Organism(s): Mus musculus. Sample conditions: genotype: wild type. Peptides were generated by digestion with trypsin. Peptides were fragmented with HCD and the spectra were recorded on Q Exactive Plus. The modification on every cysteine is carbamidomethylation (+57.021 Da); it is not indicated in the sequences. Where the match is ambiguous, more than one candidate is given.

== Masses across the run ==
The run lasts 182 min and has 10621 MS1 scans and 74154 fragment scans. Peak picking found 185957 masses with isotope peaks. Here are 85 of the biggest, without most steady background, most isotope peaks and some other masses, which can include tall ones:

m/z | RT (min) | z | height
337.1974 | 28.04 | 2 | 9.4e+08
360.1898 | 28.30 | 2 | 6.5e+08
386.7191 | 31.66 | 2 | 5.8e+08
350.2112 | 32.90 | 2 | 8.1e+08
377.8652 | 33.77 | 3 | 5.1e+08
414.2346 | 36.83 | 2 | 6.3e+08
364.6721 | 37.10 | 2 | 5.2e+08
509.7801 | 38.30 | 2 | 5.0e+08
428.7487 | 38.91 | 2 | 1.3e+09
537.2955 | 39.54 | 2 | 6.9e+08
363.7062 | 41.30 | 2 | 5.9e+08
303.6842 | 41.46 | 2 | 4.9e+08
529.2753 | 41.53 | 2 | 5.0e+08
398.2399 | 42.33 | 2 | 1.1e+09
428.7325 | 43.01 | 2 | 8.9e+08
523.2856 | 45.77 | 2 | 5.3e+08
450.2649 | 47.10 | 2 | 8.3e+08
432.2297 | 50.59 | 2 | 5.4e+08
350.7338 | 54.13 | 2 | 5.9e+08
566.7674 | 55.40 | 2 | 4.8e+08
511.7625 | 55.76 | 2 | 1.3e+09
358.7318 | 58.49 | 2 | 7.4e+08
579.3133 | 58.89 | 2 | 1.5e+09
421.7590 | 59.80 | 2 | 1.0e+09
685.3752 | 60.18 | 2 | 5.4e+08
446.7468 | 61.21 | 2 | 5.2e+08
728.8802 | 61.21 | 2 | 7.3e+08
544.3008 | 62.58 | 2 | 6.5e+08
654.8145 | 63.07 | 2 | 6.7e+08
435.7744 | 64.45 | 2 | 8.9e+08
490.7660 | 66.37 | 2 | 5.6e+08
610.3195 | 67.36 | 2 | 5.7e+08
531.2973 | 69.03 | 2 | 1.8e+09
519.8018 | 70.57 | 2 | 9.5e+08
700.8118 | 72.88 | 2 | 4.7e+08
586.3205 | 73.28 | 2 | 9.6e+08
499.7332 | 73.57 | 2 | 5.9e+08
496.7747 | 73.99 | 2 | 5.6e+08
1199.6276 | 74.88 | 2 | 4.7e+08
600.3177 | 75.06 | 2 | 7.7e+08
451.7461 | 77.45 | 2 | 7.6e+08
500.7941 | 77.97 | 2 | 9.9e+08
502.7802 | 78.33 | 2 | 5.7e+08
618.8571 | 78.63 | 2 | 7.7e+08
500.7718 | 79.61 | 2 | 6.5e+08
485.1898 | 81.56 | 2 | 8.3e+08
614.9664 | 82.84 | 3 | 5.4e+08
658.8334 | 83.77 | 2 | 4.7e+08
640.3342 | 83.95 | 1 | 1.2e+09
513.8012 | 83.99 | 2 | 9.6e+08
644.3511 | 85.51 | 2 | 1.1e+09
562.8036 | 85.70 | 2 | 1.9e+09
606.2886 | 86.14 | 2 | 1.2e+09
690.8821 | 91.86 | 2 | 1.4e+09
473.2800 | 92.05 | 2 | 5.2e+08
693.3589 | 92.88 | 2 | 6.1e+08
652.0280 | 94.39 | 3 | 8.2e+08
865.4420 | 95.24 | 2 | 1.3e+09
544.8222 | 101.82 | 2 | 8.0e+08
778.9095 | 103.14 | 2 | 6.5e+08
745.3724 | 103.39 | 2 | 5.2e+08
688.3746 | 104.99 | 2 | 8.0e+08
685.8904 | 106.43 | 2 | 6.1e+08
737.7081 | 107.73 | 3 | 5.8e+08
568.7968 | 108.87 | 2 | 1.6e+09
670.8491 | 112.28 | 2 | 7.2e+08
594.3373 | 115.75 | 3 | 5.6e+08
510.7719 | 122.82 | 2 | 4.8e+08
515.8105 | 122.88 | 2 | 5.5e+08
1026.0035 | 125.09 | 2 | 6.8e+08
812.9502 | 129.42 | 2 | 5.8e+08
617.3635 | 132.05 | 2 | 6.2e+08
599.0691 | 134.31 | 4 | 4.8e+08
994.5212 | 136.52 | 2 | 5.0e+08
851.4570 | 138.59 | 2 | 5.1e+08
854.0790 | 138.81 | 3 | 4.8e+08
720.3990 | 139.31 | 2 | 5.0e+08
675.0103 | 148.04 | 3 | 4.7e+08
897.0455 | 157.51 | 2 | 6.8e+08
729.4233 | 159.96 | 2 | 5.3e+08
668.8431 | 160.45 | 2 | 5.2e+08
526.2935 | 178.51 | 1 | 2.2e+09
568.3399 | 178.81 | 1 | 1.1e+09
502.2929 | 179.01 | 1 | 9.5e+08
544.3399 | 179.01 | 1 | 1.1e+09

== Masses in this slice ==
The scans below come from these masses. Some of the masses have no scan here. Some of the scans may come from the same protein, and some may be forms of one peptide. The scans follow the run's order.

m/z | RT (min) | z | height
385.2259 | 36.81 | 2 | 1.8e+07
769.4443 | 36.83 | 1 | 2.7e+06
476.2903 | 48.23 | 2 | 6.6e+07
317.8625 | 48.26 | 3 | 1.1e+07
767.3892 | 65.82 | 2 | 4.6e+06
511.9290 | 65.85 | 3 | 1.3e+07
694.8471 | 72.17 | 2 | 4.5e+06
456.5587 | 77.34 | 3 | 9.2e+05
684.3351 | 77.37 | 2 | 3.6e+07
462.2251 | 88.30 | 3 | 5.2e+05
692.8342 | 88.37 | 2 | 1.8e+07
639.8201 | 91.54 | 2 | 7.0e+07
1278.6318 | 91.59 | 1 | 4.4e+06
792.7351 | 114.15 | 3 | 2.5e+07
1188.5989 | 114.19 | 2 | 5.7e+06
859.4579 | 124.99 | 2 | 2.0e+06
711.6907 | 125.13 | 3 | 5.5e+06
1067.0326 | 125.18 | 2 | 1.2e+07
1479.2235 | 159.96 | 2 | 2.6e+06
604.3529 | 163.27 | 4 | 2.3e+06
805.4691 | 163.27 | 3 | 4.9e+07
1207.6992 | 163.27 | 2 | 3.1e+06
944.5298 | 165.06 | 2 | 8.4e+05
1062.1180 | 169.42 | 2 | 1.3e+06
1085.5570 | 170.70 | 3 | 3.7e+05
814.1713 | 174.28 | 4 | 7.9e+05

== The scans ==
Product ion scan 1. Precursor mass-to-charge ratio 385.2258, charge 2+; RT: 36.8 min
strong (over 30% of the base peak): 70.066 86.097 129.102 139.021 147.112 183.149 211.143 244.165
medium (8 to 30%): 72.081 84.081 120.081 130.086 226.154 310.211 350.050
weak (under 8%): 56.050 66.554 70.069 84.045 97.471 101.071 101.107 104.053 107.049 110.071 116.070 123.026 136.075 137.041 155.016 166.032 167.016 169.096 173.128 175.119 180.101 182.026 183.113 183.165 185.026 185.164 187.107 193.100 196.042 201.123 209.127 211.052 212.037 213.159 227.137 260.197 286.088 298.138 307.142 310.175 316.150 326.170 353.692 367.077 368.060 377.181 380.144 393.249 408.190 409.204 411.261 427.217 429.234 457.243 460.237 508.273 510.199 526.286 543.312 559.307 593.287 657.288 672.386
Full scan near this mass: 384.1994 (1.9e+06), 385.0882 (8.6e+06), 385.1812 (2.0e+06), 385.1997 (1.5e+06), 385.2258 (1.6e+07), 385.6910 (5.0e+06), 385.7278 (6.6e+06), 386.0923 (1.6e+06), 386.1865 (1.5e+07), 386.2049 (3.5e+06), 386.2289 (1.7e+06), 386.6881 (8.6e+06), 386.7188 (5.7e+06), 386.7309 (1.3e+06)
Proposed peptides:
- PLVTDPK (99%)
Annotation: y1 = 147.11, y2 = 244.17, y4 = 460.24, y5 = 559.31, y6 = 672.39, b2 = 211.14, b3 = 310.21, b4 = 411.26, b5 = 526.29, y1-H2O = 129.10, y1-NH3 = 130.09, y2-H2O = 226.15, y2-NH3 = 227.14, b4-H2O = 393.25, b5-H2O = 508.27, a2 = 183.15, int VT-CO = 173.13, int VT-H2O = 183.11, int LV-CO = 185.16, int VT = 201.12, int LV = 213.16, int VTD-H2O = 298.14, int VTD = 316.15, int LVTD = 429.23, imm. P = 70.07, imm. V = 72.08, imm. K-NH3 = 84.08, imm. L/I = 86.10, imm. K = 101.11

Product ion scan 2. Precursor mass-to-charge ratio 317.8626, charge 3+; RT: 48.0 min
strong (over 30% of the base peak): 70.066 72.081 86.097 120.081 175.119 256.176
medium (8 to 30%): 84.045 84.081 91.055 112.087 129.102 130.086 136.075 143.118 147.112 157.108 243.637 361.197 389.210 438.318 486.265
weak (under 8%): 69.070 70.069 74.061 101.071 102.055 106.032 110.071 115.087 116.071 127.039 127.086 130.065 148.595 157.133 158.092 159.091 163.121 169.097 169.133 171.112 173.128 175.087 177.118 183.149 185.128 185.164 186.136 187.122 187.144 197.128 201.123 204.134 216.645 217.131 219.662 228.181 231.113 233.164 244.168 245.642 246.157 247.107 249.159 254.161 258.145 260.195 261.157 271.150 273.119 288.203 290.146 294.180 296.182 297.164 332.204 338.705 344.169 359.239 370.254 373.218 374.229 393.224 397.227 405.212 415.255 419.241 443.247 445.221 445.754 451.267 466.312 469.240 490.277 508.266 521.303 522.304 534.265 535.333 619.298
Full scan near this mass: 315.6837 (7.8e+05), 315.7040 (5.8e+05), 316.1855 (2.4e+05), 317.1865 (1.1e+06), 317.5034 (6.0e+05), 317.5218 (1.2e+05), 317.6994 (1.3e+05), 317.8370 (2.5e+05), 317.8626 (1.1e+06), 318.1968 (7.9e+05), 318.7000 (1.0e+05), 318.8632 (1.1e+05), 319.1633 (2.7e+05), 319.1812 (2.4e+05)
Proposed peptides:
- RVPIPVDR (99%)
Annotation: y1 = 175.12, y2 = 290.15, y3 = 389.21, y4 = 486.27, y4++ = 243.64, b2 = 256.18, b3++ = 177.12, b4 = 466.31, y1-H2O = 157.11, y1-NH3 = 158.09, y2-NH3 = 273.12, y4-NH3 = 469.24, b2-NH3++ = 120.08, a2 = 228.18, a4 = 438.32, int VP-CO = 169.13, int VP = 197.13, imm. P = 70.07, imm. V = 72.08, imm. L/I = 86.10, imm. R-NH3 = 112.09

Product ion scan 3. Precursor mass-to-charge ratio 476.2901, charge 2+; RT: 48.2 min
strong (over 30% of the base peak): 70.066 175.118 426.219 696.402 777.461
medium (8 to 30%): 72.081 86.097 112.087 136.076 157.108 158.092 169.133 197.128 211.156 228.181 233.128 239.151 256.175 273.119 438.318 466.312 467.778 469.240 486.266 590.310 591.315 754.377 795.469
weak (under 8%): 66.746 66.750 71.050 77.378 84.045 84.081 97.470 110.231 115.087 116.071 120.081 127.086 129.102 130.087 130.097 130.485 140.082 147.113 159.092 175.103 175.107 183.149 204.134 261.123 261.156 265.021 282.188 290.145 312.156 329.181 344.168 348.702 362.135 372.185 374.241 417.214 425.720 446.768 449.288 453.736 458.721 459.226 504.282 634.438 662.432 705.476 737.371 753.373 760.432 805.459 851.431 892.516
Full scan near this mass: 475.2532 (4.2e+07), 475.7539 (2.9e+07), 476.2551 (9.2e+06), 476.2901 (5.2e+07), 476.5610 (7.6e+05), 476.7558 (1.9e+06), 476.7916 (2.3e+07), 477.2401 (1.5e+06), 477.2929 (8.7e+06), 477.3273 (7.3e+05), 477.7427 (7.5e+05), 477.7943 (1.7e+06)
The same neutral mass as scan 2, at another charge and at about the same time. Shared peaks include scan 2's b2, b4, y1, y2 and y4.
Proposed peptides:
- RVPIPVDR (99%)
Annotation: y1 = 175.12, y2 = 290.15, y4 = 486.27, y6 = 696.40, y6++ = 348.70, y7 = 795.47, b2 = 256.18, b4 = 466.31, b5++ = 282.19, b6 = 662.43, b7 = 777.46, y1-H2O = 157.11, y1-NH3 = 158.09, y2-NH3 = 273.12, y3-NH3 = 372.19, y4-NH3 = 469.24, b2-NH3 = 239.15, b4-NH3 = 449.29, b7-NH3 = 760.43, a2 = 228.18, a4 = 438.32, a6 = 634.44, parent-NH3++ = 467.78, int PVD = 312.16, imm. P = 70.07, imm. V = 72.08, imm. L/I = 86.10, imm. R-NH3 = 112.09
Another precursor seems to contribute: VPYSELGGK (2+, m/z 475.25): y1 = 147.11, b2 = 197.13, y2 = 204.13, y3 = 261.16, y4 = 374.24, y6 = 590.31, y7 = 753.37

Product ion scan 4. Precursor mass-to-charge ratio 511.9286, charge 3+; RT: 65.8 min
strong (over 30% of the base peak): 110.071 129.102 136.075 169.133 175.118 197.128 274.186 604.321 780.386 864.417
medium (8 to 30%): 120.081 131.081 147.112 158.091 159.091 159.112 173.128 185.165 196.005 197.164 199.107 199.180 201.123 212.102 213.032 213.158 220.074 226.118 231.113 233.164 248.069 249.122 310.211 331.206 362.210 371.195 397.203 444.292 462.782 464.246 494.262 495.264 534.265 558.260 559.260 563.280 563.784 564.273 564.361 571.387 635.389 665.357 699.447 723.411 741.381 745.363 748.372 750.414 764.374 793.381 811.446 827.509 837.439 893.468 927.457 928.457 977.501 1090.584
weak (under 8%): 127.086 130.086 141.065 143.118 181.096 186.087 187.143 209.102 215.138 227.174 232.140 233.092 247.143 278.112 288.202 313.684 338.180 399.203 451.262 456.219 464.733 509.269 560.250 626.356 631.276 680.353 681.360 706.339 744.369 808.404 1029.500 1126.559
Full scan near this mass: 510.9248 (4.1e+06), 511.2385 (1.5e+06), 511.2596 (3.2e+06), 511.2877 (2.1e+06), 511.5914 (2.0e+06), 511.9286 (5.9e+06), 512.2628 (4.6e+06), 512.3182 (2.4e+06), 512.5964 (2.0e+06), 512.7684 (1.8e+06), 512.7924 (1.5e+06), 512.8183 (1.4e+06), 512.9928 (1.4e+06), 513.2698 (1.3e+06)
Proposed peptides:
- SCPVLIASTAHYSK (99%)
Annotation: y1 = 147.11, y3 = 397.20, y3++ = 199.11, y4 = 534.27, y7 = 793.38, y8 = 864.42, y9 = 977.50, y10 = 1090.58, b2 = 248.07, y1-H2O = 129.10, y1-NH3 = 130.09, a2 = 220.07, imm. H = 110.07, imm. Y = 136.08
Another precursor seems to contribute: GGASDALLYR (2+, m/z 511.77): y1 = 175.12, b3 = 186.09, y2 = 338.18, y3 = 451.26, y5 = 635.39, y6 = 750.41, y7 = 837.44

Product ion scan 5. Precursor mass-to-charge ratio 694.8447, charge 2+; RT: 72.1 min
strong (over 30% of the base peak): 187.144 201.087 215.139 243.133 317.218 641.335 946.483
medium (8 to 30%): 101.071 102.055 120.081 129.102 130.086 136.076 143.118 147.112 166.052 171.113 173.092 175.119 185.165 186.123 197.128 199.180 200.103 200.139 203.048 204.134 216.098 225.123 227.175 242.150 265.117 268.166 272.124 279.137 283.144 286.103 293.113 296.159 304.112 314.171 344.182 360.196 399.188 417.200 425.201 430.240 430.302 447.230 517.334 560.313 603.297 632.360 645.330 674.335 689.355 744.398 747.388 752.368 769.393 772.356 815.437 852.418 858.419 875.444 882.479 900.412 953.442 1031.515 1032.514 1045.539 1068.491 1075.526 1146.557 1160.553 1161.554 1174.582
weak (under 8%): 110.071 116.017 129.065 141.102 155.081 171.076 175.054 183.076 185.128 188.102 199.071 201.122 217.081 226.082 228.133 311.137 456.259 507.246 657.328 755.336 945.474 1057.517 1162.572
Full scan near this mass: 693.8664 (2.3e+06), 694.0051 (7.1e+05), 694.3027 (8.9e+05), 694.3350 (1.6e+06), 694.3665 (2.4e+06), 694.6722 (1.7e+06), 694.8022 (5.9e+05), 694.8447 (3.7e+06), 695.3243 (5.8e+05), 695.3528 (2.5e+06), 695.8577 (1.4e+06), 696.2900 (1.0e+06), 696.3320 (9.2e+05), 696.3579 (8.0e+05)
Proposed peptides: unidentified

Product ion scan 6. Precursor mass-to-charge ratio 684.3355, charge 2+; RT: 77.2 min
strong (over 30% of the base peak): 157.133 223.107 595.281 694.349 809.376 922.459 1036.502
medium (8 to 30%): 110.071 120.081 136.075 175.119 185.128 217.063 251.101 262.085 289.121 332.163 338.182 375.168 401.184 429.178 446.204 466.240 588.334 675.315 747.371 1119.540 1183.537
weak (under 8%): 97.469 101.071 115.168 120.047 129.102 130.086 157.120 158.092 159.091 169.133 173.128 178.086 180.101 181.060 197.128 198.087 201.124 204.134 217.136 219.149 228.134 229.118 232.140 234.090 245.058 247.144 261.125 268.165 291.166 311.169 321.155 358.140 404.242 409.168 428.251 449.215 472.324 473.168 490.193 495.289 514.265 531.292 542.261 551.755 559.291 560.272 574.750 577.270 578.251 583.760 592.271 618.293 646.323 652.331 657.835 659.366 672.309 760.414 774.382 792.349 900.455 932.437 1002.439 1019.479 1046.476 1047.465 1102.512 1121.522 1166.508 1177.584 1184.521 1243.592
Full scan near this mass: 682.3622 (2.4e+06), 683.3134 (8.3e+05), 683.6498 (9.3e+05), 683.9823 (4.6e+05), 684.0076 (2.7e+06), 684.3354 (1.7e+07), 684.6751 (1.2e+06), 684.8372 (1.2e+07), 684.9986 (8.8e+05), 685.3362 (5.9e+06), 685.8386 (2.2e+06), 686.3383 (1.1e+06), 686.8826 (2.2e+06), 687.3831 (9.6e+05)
Proposed peptides:
- AIM[Oxidation]NLDVEQYR (99%)
Annotation: y1 = 175.12, y2 = 338.18, y3 = 466.24, y4 = 595.28, y5 = 694.35, y6 = 809.38, y7 = 922.46, y8 = 1036.50, y9 = 1183.54, y9++ = 592.27, b2 = 185.13, b3 = 332.16, b4 = 446.20, b5 = 559.29, y1-NH3 = 158.09, y2-NH3 = 321.16, y3-NH3 = 449.22, y4-H2O = 577.27, y4-NH3 = 578.25, y6-NH3 = 792.35, y8-NH3 = 1019.48, y9-CH4SO = 1119.54, y9-NH3 = 1166.51, y9-CH4SO++ = 560.27, y9-NH3++ = 583.76, b3-CH4SO = 268.17, b4-NH3 = 429.18, b5-CH4SO = 495.29, b5-NH3 = 542.26, a2 = 157.13, a5 = 531.29, parent-CH4SO++ = 652.33, int LD-CO = 201.12, int NL = 228.13, int LD = 229.12, int M[Oxidation]N-CO = 234.09, int IM[Oxidation] = 261.13, int M[Oxidation]N = 262.09, int IM[Oxidation]N = 375.17, int M[Oxidation]NLD = 490.19, imm. Q = 101.07, imm. Y = 136.08

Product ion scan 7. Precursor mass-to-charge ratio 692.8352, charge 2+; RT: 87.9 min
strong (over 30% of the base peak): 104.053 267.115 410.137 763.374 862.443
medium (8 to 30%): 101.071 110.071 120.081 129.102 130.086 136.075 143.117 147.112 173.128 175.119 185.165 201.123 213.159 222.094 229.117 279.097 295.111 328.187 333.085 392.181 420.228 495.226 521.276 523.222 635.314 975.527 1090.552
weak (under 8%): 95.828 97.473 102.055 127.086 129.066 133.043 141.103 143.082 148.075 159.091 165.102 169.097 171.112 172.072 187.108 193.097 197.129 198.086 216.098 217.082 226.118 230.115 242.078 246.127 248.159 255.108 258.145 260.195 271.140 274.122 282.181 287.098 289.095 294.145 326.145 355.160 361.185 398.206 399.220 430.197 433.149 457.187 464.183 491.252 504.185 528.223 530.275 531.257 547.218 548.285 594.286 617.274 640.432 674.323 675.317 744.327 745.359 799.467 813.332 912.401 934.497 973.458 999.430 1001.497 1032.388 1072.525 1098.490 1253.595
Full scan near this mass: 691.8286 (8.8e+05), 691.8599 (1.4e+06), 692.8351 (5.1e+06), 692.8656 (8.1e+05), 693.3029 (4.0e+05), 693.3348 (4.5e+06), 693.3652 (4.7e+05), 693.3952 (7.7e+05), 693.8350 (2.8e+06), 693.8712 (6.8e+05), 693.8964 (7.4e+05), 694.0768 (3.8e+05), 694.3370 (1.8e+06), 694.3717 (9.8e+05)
Proposed peptides:
- MYDLVAGSQCLK (99%)
Annotation: y1 = 147.11, y2 = 260.20, y3 = 420.23, y4 = 548.29, y5 = 635.31, y7 = 763.37, y8 = 862.44, y9 = 975.53, y10 = 1090.55, b2 = 295.11, b3 = 410.14, b4 = 523.22, y1-H2O = 129.10, y1-NH3 = 130.09, y4-H2O = 530.28, y4-NH3 = 531.26, y6-H2O = 674.32, y7-H2O = 745.36, b6-H2O = 675.32, a2 = 267.12, a4 = 495.23, int AG = 129.07, int VA-CO = 143.12, int VA = 171.11, int LV-CO = 185.17, int SQ-H2O = 198.09, int DL-CO = 201.12, int LV = 213.16, int SQ = 216.10, int DL = 229.12, int CL-CO = 246.13, int CL = 274.12, int YD = 279.10, int QC = 289.10, int DLV = 328.19, int YDL = 392.18, int DLVA = 399.22, int GSQC = 433.15, int YDLV = 491.25, imm. Q = 101.07, imm. M = 104.05, imm. C(cam) = 133.04, imm. Y = 136.08

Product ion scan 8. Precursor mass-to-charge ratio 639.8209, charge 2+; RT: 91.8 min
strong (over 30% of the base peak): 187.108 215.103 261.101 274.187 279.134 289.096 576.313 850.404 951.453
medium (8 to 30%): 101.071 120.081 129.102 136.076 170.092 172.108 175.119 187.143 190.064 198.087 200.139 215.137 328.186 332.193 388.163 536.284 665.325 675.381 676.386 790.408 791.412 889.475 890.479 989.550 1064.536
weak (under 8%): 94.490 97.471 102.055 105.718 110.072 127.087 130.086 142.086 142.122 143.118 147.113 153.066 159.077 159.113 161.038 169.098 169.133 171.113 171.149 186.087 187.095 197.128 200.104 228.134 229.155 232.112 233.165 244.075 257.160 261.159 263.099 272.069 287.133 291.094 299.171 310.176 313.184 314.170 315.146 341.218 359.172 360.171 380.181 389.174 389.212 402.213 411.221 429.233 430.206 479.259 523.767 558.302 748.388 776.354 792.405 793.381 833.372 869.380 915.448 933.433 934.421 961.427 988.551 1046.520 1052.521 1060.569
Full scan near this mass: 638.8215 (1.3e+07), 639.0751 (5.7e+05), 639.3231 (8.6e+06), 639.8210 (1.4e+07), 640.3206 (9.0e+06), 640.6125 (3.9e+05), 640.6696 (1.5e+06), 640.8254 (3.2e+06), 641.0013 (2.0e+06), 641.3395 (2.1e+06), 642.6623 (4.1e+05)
Proposed peptides:
- DVLTGQEFDVR (99%)
Annotation: y1 = 175.12, y2 = 274.19, y3 = 389.21, y4 = 536.28, y5 = 665.33, y6 = 793.38, y7 = 850.40, y8 = 951.45, y9 = 1064.54, b2 = 215.10, b3 = 328.19, b4 = 429.23, y2-NH3 = 257.16, y6-NH3 = 776.35, y7-NH3 = 833.37, y8-H2O = 933.43, y8-NH3 = 934.42, y9-H2O = 1046.52, y9-H2O++ = 523.77, b3-H2O = 310.18, b4-H2O = 411.22, a2 = 187.11, int TG = 159.08, int GQ = 186.09, int LT-CO = 187.14, int LT-H2O = 197.13, int LT = 215.14, int TGQ = 287.13, imm. Q = 101.07, imm. E = 102.06, imm. F = 120.08

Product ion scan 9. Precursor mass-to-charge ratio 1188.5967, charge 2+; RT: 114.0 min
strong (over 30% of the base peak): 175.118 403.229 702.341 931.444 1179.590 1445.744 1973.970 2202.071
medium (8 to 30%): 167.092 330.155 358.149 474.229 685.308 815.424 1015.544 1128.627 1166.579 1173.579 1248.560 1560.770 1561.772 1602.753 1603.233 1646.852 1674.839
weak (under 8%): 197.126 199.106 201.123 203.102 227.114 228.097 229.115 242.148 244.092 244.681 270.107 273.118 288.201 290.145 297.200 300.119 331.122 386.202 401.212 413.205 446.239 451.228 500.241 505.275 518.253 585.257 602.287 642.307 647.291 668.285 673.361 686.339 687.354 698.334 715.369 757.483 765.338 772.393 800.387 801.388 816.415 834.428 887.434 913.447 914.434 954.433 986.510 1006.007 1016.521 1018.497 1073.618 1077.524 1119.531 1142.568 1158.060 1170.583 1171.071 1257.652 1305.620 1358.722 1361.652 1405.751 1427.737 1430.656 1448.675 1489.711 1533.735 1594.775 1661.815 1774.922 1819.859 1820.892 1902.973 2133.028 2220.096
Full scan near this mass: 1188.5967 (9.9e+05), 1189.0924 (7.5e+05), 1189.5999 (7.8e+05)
Proposed peptides:
- SRTEQLTDSTEISLLPSDIDR (99%)
Annotation: y1 = 175.12, y2 = 290.15, y3 = 403.23, y4 = 518.25, y6 = 702.34, y7 = 815.42, y9 = 1015.54, y10 = 1128.63, y11 = 1257.65, y12 = 1358.72, y13 = 1445.74, y14 = 1560.77, y15 = 1661.82, y16 = 1774.92, y17 = 1902.97, y18++ = 1016.52, y19 = 2133.03, b4 = 474.23, b5 = 602.29, b6 = 715.37, b7 = 816.42, b8 = 931.44, b9 = 1018.50, b10 = 1119.53, b11 = 1248.56, b12 = 1361.65, b13 = 1448.68, b14 = 1561.77, b15 = 1674.84, b18 = 1973.97, b20 = 2202.07, y2-NH3 = 273.12, y3-NH3 = 386.20, y4-H2O = 500.24, y6-NH3 = 685.31, y13-H2O = 1427.74, b2-NH3 = 227.11, b5-NH3 = 585.26, b6-NH3 = 698.33, b8-H2O = 913.45, b8-NH3 = 914.43, b13-H2O = 1430.66, b14-H2O++ = 772.39, a15 = 1646.85, parent-H2O++ = 1179.59, int IS = 201.12, int DI = 229.12, int QL = 242.15, int PSD = 300.12, int LPSD = 413.21

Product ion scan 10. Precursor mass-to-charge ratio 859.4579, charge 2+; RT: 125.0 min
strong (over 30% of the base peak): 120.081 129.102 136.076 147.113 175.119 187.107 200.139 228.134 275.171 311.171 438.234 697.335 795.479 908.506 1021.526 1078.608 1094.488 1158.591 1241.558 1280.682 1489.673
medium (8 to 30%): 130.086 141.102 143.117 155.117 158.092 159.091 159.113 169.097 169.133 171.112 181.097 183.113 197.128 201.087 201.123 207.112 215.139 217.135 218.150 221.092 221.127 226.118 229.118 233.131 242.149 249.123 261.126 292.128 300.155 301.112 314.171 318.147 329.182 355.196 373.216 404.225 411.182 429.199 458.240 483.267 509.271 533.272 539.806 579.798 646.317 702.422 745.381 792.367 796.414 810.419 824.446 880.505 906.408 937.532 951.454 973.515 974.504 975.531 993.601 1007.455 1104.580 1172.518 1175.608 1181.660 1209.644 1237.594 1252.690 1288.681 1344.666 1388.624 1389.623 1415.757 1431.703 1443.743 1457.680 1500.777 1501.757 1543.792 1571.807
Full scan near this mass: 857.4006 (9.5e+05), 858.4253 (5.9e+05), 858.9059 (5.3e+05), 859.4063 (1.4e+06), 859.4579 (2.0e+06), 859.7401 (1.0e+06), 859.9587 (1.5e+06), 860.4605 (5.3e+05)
Proposed peptides:
- FGRYSALIIGMAYGAK (99%)
Annotation: y1 = 147.11, y2 = 218.15, y3 = 275.17, y4 = 438.23, y5 = 509.27, y7 = 697.34, y8 = 810.42, b8 = 908.51, b10 = 1078.61, b10++ = 539.81, b11 = 1209.64, b12 = 1280.68, b13 = 1443.74, b14 = 1500.78, b15 = 1571.81, y1-H2O = 129.10, y1-NH3 = 130.09, y2-H2O = 200.14, y2-NH3 = 201.12, a8 = 880.51, a12 = 1252.69, a13 = 1415.76, int AYG = 292.13, imm. F = 120.08, imm. Y = 136.08
Another precursor seems to contribute: NITFFSTNCVEGTAR (2+, m/z 858.91): y1 = 175.12, b2 = 228.13, b3 = 329.18, y4 = 404.23, y5 = 533.27, y7 = 792.37, y8 = 906.41, y9 = 1007.46, y10 = 1094.49, y11 = 1241.56, y12 = 1388.62, y13 = 1489.67

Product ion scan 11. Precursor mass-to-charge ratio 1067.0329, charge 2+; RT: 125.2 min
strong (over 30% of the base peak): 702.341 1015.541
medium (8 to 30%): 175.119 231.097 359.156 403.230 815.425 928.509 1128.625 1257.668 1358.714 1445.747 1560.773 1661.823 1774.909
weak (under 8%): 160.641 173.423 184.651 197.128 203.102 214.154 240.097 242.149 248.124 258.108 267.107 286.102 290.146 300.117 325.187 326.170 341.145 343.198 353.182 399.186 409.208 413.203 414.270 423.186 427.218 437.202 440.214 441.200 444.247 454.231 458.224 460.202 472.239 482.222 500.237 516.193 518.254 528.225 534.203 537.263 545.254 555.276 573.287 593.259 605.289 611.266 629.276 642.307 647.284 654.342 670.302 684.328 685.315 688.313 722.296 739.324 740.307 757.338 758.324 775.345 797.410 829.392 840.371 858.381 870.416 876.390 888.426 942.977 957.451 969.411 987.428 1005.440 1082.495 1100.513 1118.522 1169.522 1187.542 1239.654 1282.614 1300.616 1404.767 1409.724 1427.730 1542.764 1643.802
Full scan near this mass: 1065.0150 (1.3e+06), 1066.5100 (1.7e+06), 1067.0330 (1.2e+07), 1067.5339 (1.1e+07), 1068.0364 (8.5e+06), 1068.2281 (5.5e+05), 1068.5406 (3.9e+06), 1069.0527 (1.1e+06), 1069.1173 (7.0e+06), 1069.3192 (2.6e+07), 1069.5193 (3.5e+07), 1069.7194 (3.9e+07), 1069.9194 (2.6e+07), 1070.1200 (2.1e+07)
Against scan 9, the neutral mass is about 243.13 Da lighter. Recurring here: that scan's y9, y10, y11, y12, y13, y14, y15 and y16. Shifted by that mass: scan 9's b4 to 231.10 (b2 here), b5 to 359.16 (b3 here), b6 to 472.24 (b4 here), b7 to 573.29 (b5 here), b8 to 688.31 (b6 here).
Proposed peptides:
- TEQLTDSTEISLLPSDIDR (99%)
Annotation: y1 = 175.12, y2 = 290.15, y3 = 403.23, y4 = 518.25, y5 = 605.29, y6 = 702.34, y7 = 815.43, y8 = 928.51, y9 = 1015.54, y10 = 1128.63, y11 = 1257.67, y12 = 1358.71, y13 = 1445.75, y14 = 1560.77, y15 = 1661.82, y16 = 1774.91, b2 = 231.10, b3 = 359.16, b4 = 472.24, b5 = 573.29, b6 = 688.31, b7 = 775.35, b8 = 876.39, b9 = 1005.44, b10 = 1118.52, y6-H2O = 684.33, y6-NH3 = 685.32, y7-H2O = 797.41, y11-H2O = 1239.65, y13-H2O = 1427.73, y14-H2O = 1542.76, y15-H2O = 1643.80, y17-H2O++ = 942.98, b3-H2O = 341.15, b4-H2O = 454.23, b5-H2O = 555.28, b6-H2O = 670.30, b7-H2O = 757.34, b7-NH3 = 758.32, b8-H2O = 858.38, b9-H2O = 987.43, b10-H2O = 1100.51, b11-H2O = 1187.54, b12-H2O = 1300.62, a2 = 203.10, a4 = 444.25, int QL-CO = 214.15, int EQ-H2O = 240.10, int QL = 242.15, int EQ = 258.11, int PSD = 300.12, int QLT-H2O = 325.19, int QLT = 343.20, int LPSD = 413.20, int QLTD = 458.22

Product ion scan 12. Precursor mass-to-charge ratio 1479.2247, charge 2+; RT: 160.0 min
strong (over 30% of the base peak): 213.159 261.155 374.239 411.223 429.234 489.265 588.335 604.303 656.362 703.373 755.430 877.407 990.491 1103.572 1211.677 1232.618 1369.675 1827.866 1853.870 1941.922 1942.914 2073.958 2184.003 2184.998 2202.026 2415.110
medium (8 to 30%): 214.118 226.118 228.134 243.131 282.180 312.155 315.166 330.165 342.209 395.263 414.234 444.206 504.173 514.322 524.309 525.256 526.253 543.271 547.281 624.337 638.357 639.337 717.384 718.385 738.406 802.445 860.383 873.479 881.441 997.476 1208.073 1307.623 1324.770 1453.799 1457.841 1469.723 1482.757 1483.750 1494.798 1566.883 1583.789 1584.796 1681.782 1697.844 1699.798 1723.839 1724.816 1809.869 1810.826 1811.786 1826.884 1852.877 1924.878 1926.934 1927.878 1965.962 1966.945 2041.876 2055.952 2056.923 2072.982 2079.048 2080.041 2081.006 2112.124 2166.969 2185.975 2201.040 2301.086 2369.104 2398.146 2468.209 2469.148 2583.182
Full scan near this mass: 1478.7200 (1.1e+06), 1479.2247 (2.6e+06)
Proposed peptides:
- VLESINVQMDEN[Deamidated]TLHEILCEVDLNK at M+1 (80%)
- VLESINVQMDENTLHEILCEVDLNK at M+2 (10%)
- none of these (10%)
The extra dalton could be deamidation or an isotope peak.
Annotation, assuming the first: y2 = 261.16, y3 = 374.24, y4 = 489.27, y5 = 588.34, y6 = 717.38, y7 = 877.41, y8 = 990.49, y9 = 1103.57, y10 = 1232.62, y11 = 1369.68, y12 = 1482.76, y13 = 1583.79, y15 = 1827.87, y16 = 1942.91, y17 = 2073.96, y18 = 2202.03, y19 = 2301.09, y20 = 2415.11, y20++ = 1208.07, b2 = 213.16, b3 = 342.21, b4 = 429.23, b6 = 656.36, b7 = 755.43, b15 = 1724.82, b16 = 1853.87, b17 = 1966.95, b18 = 2080.04, b20 = 2369.10, b22 = 2583.18, y7-NH3 = 860.38, y14-NH3 = 1681.78, y15-H2O = 1809.87, y15-NH3 = 1810.83, y16-H2O = 1924.88, y17-H2O = 2055.95, y17-NH3 = 2056.92, y18-H2O = 2184.00, y18-NH3 = 2185.00, b4-H2O = 411.22, b5-H2O = 524.31, b6-H2O = 638.36, b6-NH3 = 639.34, b7-NH3 = 738.41, parent-H2O++ = 1469.72, int NV = 214.12, int IN = 228.13, int LES-H2O = 312.16, int SIN = 315.17, int LES = 330.17, int SINV = 414.23, int ESIN = 444.21, int QMDE = 504.17, y6 13C = 718.39, y12 13C = 1483.75, y13 13C = 1584.80

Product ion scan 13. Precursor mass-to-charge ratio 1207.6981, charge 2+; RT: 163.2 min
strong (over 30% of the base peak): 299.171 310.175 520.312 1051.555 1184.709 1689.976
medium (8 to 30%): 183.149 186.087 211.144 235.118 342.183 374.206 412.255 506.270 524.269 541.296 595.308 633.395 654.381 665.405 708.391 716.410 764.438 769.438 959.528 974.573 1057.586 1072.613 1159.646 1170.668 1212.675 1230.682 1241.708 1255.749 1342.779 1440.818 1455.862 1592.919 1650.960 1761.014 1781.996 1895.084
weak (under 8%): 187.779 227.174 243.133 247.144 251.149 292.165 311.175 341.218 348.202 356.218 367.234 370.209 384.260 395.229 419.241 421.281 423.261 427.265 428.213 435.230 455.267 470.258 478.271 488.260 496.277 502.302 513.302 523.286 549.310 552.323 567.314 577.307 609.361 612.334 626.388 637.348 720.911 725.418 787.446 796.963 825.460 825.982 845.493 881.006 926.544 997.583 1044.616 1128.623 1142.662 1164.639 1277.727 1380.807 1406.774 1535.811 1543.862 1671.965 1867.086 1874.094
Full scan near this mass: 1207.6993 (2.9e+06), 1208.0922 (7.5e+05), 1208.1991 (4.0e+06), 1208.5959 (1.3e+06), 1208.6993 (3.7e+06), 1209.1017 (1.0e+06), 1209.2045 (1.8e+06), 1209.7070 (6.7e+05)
Proposed peptides:
- ANLLEIAPHLSAPLPIMLPLYK (99%)
Annotation: y2 = 310.18, y3 = 423.26, y4 = 520.31, y5 = 633.40, y6 = 764.44, y8 = 974.57, y10 = 1184.71, y11 = 1255.75, y12 = 1342.78, y13 = 1455.86, y14 = 1592.92, y14++ = 796.96, y15 = 1689.98, y15++ = 845.49, y16 = 1761.01, y16++ = 881.01, y17 = 1874.09, b2 = 186.09, b3 = 299.17, b4 = 412.26, b5 = 541.30, b6 = 654.38, b7 = 725.42, b9 = 959.53, b10 = 1072.61, b11 = 1159.65, b12 = 1230.68, b14 = 1440.82, b14++ = 720.91, b15++ = 769.44, b16 = 1650.96, b16++ = 825.98, b17 = 1782.00, b18 = 1895.08, y2-H2O = 292.17, y4-H2O = 502.30, y15-H2O = 1671.97, b4-NH3 = 395.23, b5-H2O = 523.29, b5-NH3 = 524.27, b6-NH3 = 637.35, b7-NH3 = 708.39, b12-H2O = 1212.68, a4 = 384.26, a5 = 513.30, a6 = 626.39, a10 = 1044.62, a18 = 1867.09, int PL-CO = 183.15, int PL = 211.14, int LL = 227.17, int PH = 235.12, int LE = 243.13, int HL = 251.15, int NLL = 341.22, int PIM = 342.18, int PHL = 348.20, int LLE = 356.22, int PLY = 374.21, int IAPH = 419.24, int PLPI = 421.28, int LPIM = 455.27, int NLLE = 470.26, int PHLSA = 506.27, int PLPIM = 552.32, int PLPIML = 665.41

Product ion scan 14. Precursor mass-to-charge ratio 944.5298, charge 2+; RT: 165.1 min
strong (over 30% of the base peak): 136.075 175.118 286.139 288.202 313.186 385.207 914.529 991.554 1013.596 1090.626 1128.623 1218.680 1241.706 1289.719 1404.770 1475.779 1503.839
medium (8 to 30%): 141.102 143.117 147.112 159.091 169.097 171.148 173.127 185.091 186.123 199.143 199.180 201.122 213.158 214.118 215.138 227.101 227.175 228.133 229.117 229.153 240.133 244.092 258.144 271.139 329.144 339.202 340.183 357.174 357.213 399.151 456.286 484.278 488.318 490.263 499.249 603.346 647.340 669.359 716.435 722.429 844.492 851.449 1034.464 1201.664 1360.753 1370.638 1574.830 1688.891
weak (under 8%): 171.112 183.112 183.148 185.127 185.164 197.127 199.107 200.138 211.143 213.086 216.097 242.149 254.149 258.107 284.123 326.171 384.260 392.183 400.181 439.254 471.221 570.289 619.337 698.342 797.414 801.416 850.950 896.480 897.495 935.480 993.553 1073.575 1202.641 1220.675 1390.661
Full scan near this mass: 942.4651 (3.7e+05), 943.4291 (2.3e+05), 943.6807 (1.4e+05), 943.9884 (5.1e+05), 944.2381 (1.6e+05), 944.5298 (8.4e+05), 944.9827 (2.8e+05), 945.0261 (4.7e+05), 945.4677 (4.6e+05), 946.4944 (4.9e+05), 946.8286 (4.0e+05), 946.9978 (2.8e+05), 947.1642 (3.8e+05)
Proposed peptides:
- N[Deamidated]GIVVYLDVPLTDIISR (95%)
Annotation: y1 = 175.12, y4 = 488.32, y5 = 603.35, y8 = 914.53, y9 = 1013.60, y10 = 1128.62, y11 = 1241.71, y12 = 1404.77, y13 = 1503.84, b3 = 286.14, b4 = 385.21, b5 = 484.28, b6 = 647.34, y8-NH3 = 897.50, a3 = 258.14, a4 = 357.21, int YLD = 392.18, imm. Y = 136.08

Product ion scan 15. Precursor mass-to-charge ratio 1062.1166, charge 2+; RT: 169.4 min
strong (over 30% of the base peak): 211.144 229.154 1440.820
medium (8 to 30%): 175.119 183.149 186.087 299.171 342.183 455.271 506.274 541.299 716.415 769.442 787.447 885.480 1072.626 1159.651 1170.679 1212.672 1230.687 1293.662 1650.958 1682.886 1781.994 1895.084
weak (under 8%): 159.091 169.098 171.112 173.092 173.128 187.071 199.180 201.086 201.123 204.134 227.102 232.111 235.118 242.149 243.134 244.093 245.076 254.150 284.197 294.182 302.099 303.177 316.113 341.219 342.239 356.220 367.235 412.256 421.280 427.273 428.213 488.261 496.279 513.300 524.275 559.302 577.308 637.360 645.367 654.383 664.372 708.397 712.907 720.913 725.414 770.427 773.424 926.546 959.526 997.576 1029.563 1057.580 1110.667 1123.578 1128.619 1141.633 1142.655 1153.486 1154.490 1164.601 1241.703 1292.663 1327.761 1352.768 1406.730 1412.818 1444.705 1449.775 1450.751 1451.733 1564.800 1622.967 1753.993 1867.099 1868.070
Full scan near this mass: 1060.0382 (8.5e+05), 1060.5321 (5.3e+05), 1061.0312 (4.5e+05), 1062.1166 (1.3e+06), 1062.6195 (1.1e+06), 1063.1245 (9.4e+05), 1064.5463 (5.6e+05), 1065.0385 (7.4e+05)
Against scan 13, the neutral mass is about 291.16 Da lighter. Recurring here: that scan's b11, b12, b14, b14++, b15++, b16, b17 and b18. Moved by the same mass: scan 13's y4 to 229.15 (y2 here), y5 to 342.24 (y3 here).
Proposed peptides:
- ANLLEIAPHLSAPLPIMLPL (99%)
Annotation: y2 = 229.15, y3 = 342.24, b2 = 186.09, b3 = 299.17, b4 = 412.26, b5 = 541.30, b6 = 654.38, b7 = 725.41, b9 = 959.53, b10 = 1072.63, b11 = 1159.65, b12 = 1230.69, b13++ = 664.37, b14 = 1440.82, b14++ = 720.91, b15++ = 769.44, b16 = 1650.96, b17 = 1781.99, b18 = 1895.08, y2-H2O = 211.14, y4-H2O = 455.27, b5-NH3 = 524.28, b6-NH3 = 637.36, b7-NH3 = 708.40, b11-H2O = 1141.63, b12-H2O = 1212.67, a5 = 513.30, a14 = 1412.82, a16 = 1622.97, a17 = 1753.99, a18 = 1867.10, int AP = 169.10, int LS-CO = 173.13, int LS = 201.12, int PH = 235.12, int LE = 243.13, int NLL = 341.22, int PIM = 342.18, int LLE = 356.22, int PLPI = 421.28, int PHLSA = 506.27

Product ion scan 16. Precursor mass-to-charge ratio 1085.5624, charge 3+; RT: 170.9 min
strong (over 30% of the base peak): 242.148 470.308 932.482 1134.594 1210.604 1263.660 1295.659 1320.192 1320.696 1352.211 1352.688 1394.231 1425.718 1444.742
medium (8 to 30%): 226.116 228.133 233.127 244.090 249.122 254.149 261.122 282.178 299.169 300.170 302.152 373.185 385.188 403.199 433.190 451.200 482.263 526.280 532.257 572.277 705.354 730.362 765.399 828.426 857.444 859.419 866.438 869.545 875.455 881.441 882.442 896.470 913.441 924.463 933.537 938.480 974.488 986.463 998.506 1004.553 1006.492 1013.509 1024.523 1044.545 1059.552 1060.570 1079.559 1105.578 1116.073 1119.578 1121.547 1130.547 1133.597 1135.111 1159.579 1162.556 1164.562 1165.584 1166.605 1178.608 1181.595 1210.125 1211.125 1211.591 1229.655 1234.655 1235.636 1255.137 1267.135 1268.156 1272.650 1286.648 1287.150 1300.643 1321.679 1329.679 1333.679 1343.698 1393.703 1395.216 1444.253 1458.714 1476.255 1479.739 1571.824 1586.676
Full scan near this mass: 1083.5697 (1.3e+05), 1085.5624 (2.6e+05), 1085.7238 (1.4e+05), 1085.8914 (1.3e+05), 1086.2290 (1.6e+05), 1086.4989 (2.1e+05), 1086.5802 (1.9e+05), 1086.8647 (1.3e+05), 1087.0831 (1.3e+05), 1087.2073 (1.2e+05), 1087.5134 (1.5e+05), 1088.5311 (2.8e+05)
Proposed peptides:
- MAVTFIGNSTAIQELFKRISEQFTAM[Oxidation]FR at M+2 (90%)
Annotation: y12++ = 765.40, y18++ = 1116.07, y19++ = 1166.61, y20++ = 1210.13, y21++ = 1267.14, y22++ = 1295.66, y23++ = 1352.21, y24++ = 1425.72, y25++ = 1476.26, b3 = 302.15, b4 = 403.20, b18++ = 1004.55, y10-CH4SO = 1181.60, y22-CH4SO++ = 1263.66, y22-H2O++ = 1286.65, y22-NH3++ = 1287.15, y23-CH4SO++ = 1320.19, y23-NH3++ = 1343.70, y25-CH4SO++ = 1444.25, b4-H2O = 385.19, b5-H2O = 532.26, y23-CH4SO++ 13C = 1320.70, y25-CH4SO++ 13C = 1444.74

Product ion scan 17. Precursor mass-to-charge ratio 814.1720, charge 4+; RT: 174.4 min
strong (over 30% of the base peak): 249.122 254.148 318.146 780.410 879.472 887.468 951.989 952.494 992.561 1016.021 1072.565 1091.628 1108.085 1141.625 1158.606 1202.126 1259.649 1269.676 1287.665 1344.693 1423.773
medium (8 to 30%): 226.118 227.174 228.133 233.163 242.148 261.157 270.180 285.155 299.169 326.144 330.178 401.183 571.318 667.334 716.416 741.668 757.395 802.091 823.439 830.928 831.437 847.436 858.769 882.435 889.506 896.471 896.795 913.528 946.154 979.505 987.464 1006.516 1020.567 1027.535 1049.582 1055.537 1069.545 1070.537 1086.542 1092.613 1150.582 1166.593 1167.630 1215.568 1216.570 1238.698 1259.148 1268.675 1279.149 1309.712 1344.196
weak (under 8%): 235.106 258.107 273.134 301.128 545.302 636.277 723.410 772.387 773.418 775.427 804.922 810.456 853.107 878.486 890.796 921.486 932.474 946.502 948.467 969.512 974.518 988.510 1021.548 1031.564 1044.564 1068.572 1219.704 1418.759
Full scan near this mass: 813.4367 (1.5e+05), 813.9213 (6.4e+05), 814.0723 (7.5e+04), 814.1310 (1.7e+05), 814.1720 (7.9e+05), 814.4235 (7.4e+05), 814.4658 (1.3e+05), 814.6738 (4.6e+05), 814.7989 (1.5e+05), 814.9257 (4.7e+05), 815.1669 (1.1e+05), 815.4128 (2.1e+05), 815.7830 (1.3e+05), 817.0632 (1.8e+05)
Proposed peptides:
- M[Oxidation]AVTFIGNSTAIQELFKRISEQFTAMFR at M+1 (98%)
Annotation: y6 = 772.39, y12++ = 757.40, y13++ = 830.93, y14++ = 887.47, y15++ = 951.99, y16++ = 1016.02, y17++ = 1072.57, y18++ = 1108.09, y19++ = 1158.61, y20++ = 1202.13, y21++ = 1259.15, y22++ = 1287.67, y22+++ = 858.77, y23++ = 1344.20, y23+++ = 896.47, b3 = 318.15, y7-H2O = 882.44, y14-H2O++ = 878.49, y22-NH3++ = 1279.15, b3-CH4SO = 254.15, b4-H2O = 401.18, int IGN = 285.16, y15++ 13C = 952.49, y21++ 13C = 1259.65, y23++ 13C = 1344.69

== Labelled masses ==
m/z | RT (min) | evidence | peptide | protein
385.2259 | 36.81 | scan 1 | PLVTDPK | Gpd2
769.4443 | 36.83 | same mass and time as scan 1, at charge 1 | PLVTDPK | Gpd2
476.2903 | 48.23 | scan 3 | RVPIPVDR | Gpd2
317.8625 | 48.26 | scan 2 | RVPIPVDR | Gpd2
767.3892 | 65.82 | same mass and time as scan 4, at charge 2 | SCPVLIASTAHYSK | Thnsl1
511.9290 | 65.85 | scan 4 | SCPVLIASTAHYSK | Thnsl1
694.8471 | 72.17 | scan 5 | unknown | -
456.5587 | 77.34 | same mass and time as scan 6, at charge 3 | AIM[Oxidation]NLDVEQYR | Gpd2
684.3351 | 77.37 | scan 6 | AIM[Oxidation]NLDVEQYR | Gpd2
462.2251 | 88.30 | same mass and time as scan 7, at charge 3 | MYDLVAGSQCLK | Gpd2
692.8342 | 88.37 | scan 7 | MYDLVAGSQCLK | Gpd2
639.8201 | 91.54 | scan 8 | DVLTGQEFDVR | Gpd2
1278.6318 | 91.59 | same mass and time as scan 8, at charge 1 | DVLTGQEFDVR | Gpd2
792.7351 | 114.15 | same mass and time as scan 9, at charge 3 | SRTEQLTDSTEISLLPSDIDR | Gpd2
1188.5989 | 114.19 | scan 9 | SRTEQLTDSTEISLLPSDIDR | Gpd2
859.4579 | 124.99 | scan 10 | FGRYSALIIGMAYGAK | Atp5me
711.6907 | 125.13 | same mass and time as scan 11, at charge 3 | TEQLTDSTEISLLPSDIDR | Gpd2
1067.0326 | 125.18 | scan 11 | TEQLTDSTEISLLPSDIDR | Gpd2
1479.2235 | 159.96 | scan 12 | VLESINVQMDEN[Deamidated]TLHEILCEVDLNK at M+1 (uncertain) | Gpd2
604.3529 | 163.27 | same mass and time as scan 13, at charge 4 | ANLLEIAPHLSAPLPIMLPLYK | Gpd2
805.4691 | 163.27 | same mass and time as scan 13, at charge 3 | ANLLEIAPHLSAPLPIMLPLYK | Gpd2
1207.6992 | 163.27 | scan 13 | ANLLEIAPHLSAPLPIMLPLYK | Gpd2
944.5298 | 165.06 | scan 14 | N[Deamidated]GIVVYLDVPLTDIISR | Thnsl1
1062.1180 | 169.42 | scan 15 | ANLLEIAPHLSAPLPIMLPL | Gpd2
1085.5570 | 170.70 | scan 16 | MAVTFIGNSTAIQELFKRISEQFTAM[Oxidation]FR at M+2 | Tubb5
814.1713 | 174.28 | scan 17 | M[Oxidation]AVTFIGNSTAIQELFKRISEQFTAMFR at M+1 | Tubb5

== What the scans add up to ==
- Scans 1, 2, 3, 6, 7, 8, 9, 11, 12, 13 and 15: 10 peptides of Glycerol-3-phosphate dehydrogenase, mitochondrial (Gpd2, Q64521). These scans cover residues 125-135, 145-166, 179-190, 272-282, 403-409, 607-627, 651-675 and 715-722 of its 727 residues.
- Scans 4 and 14: 2 peptides of Threonine synthase-like 1 (Thnsl1, Q8BH55). These scans cover residues 148-164 and 657-670 of its 747 residues.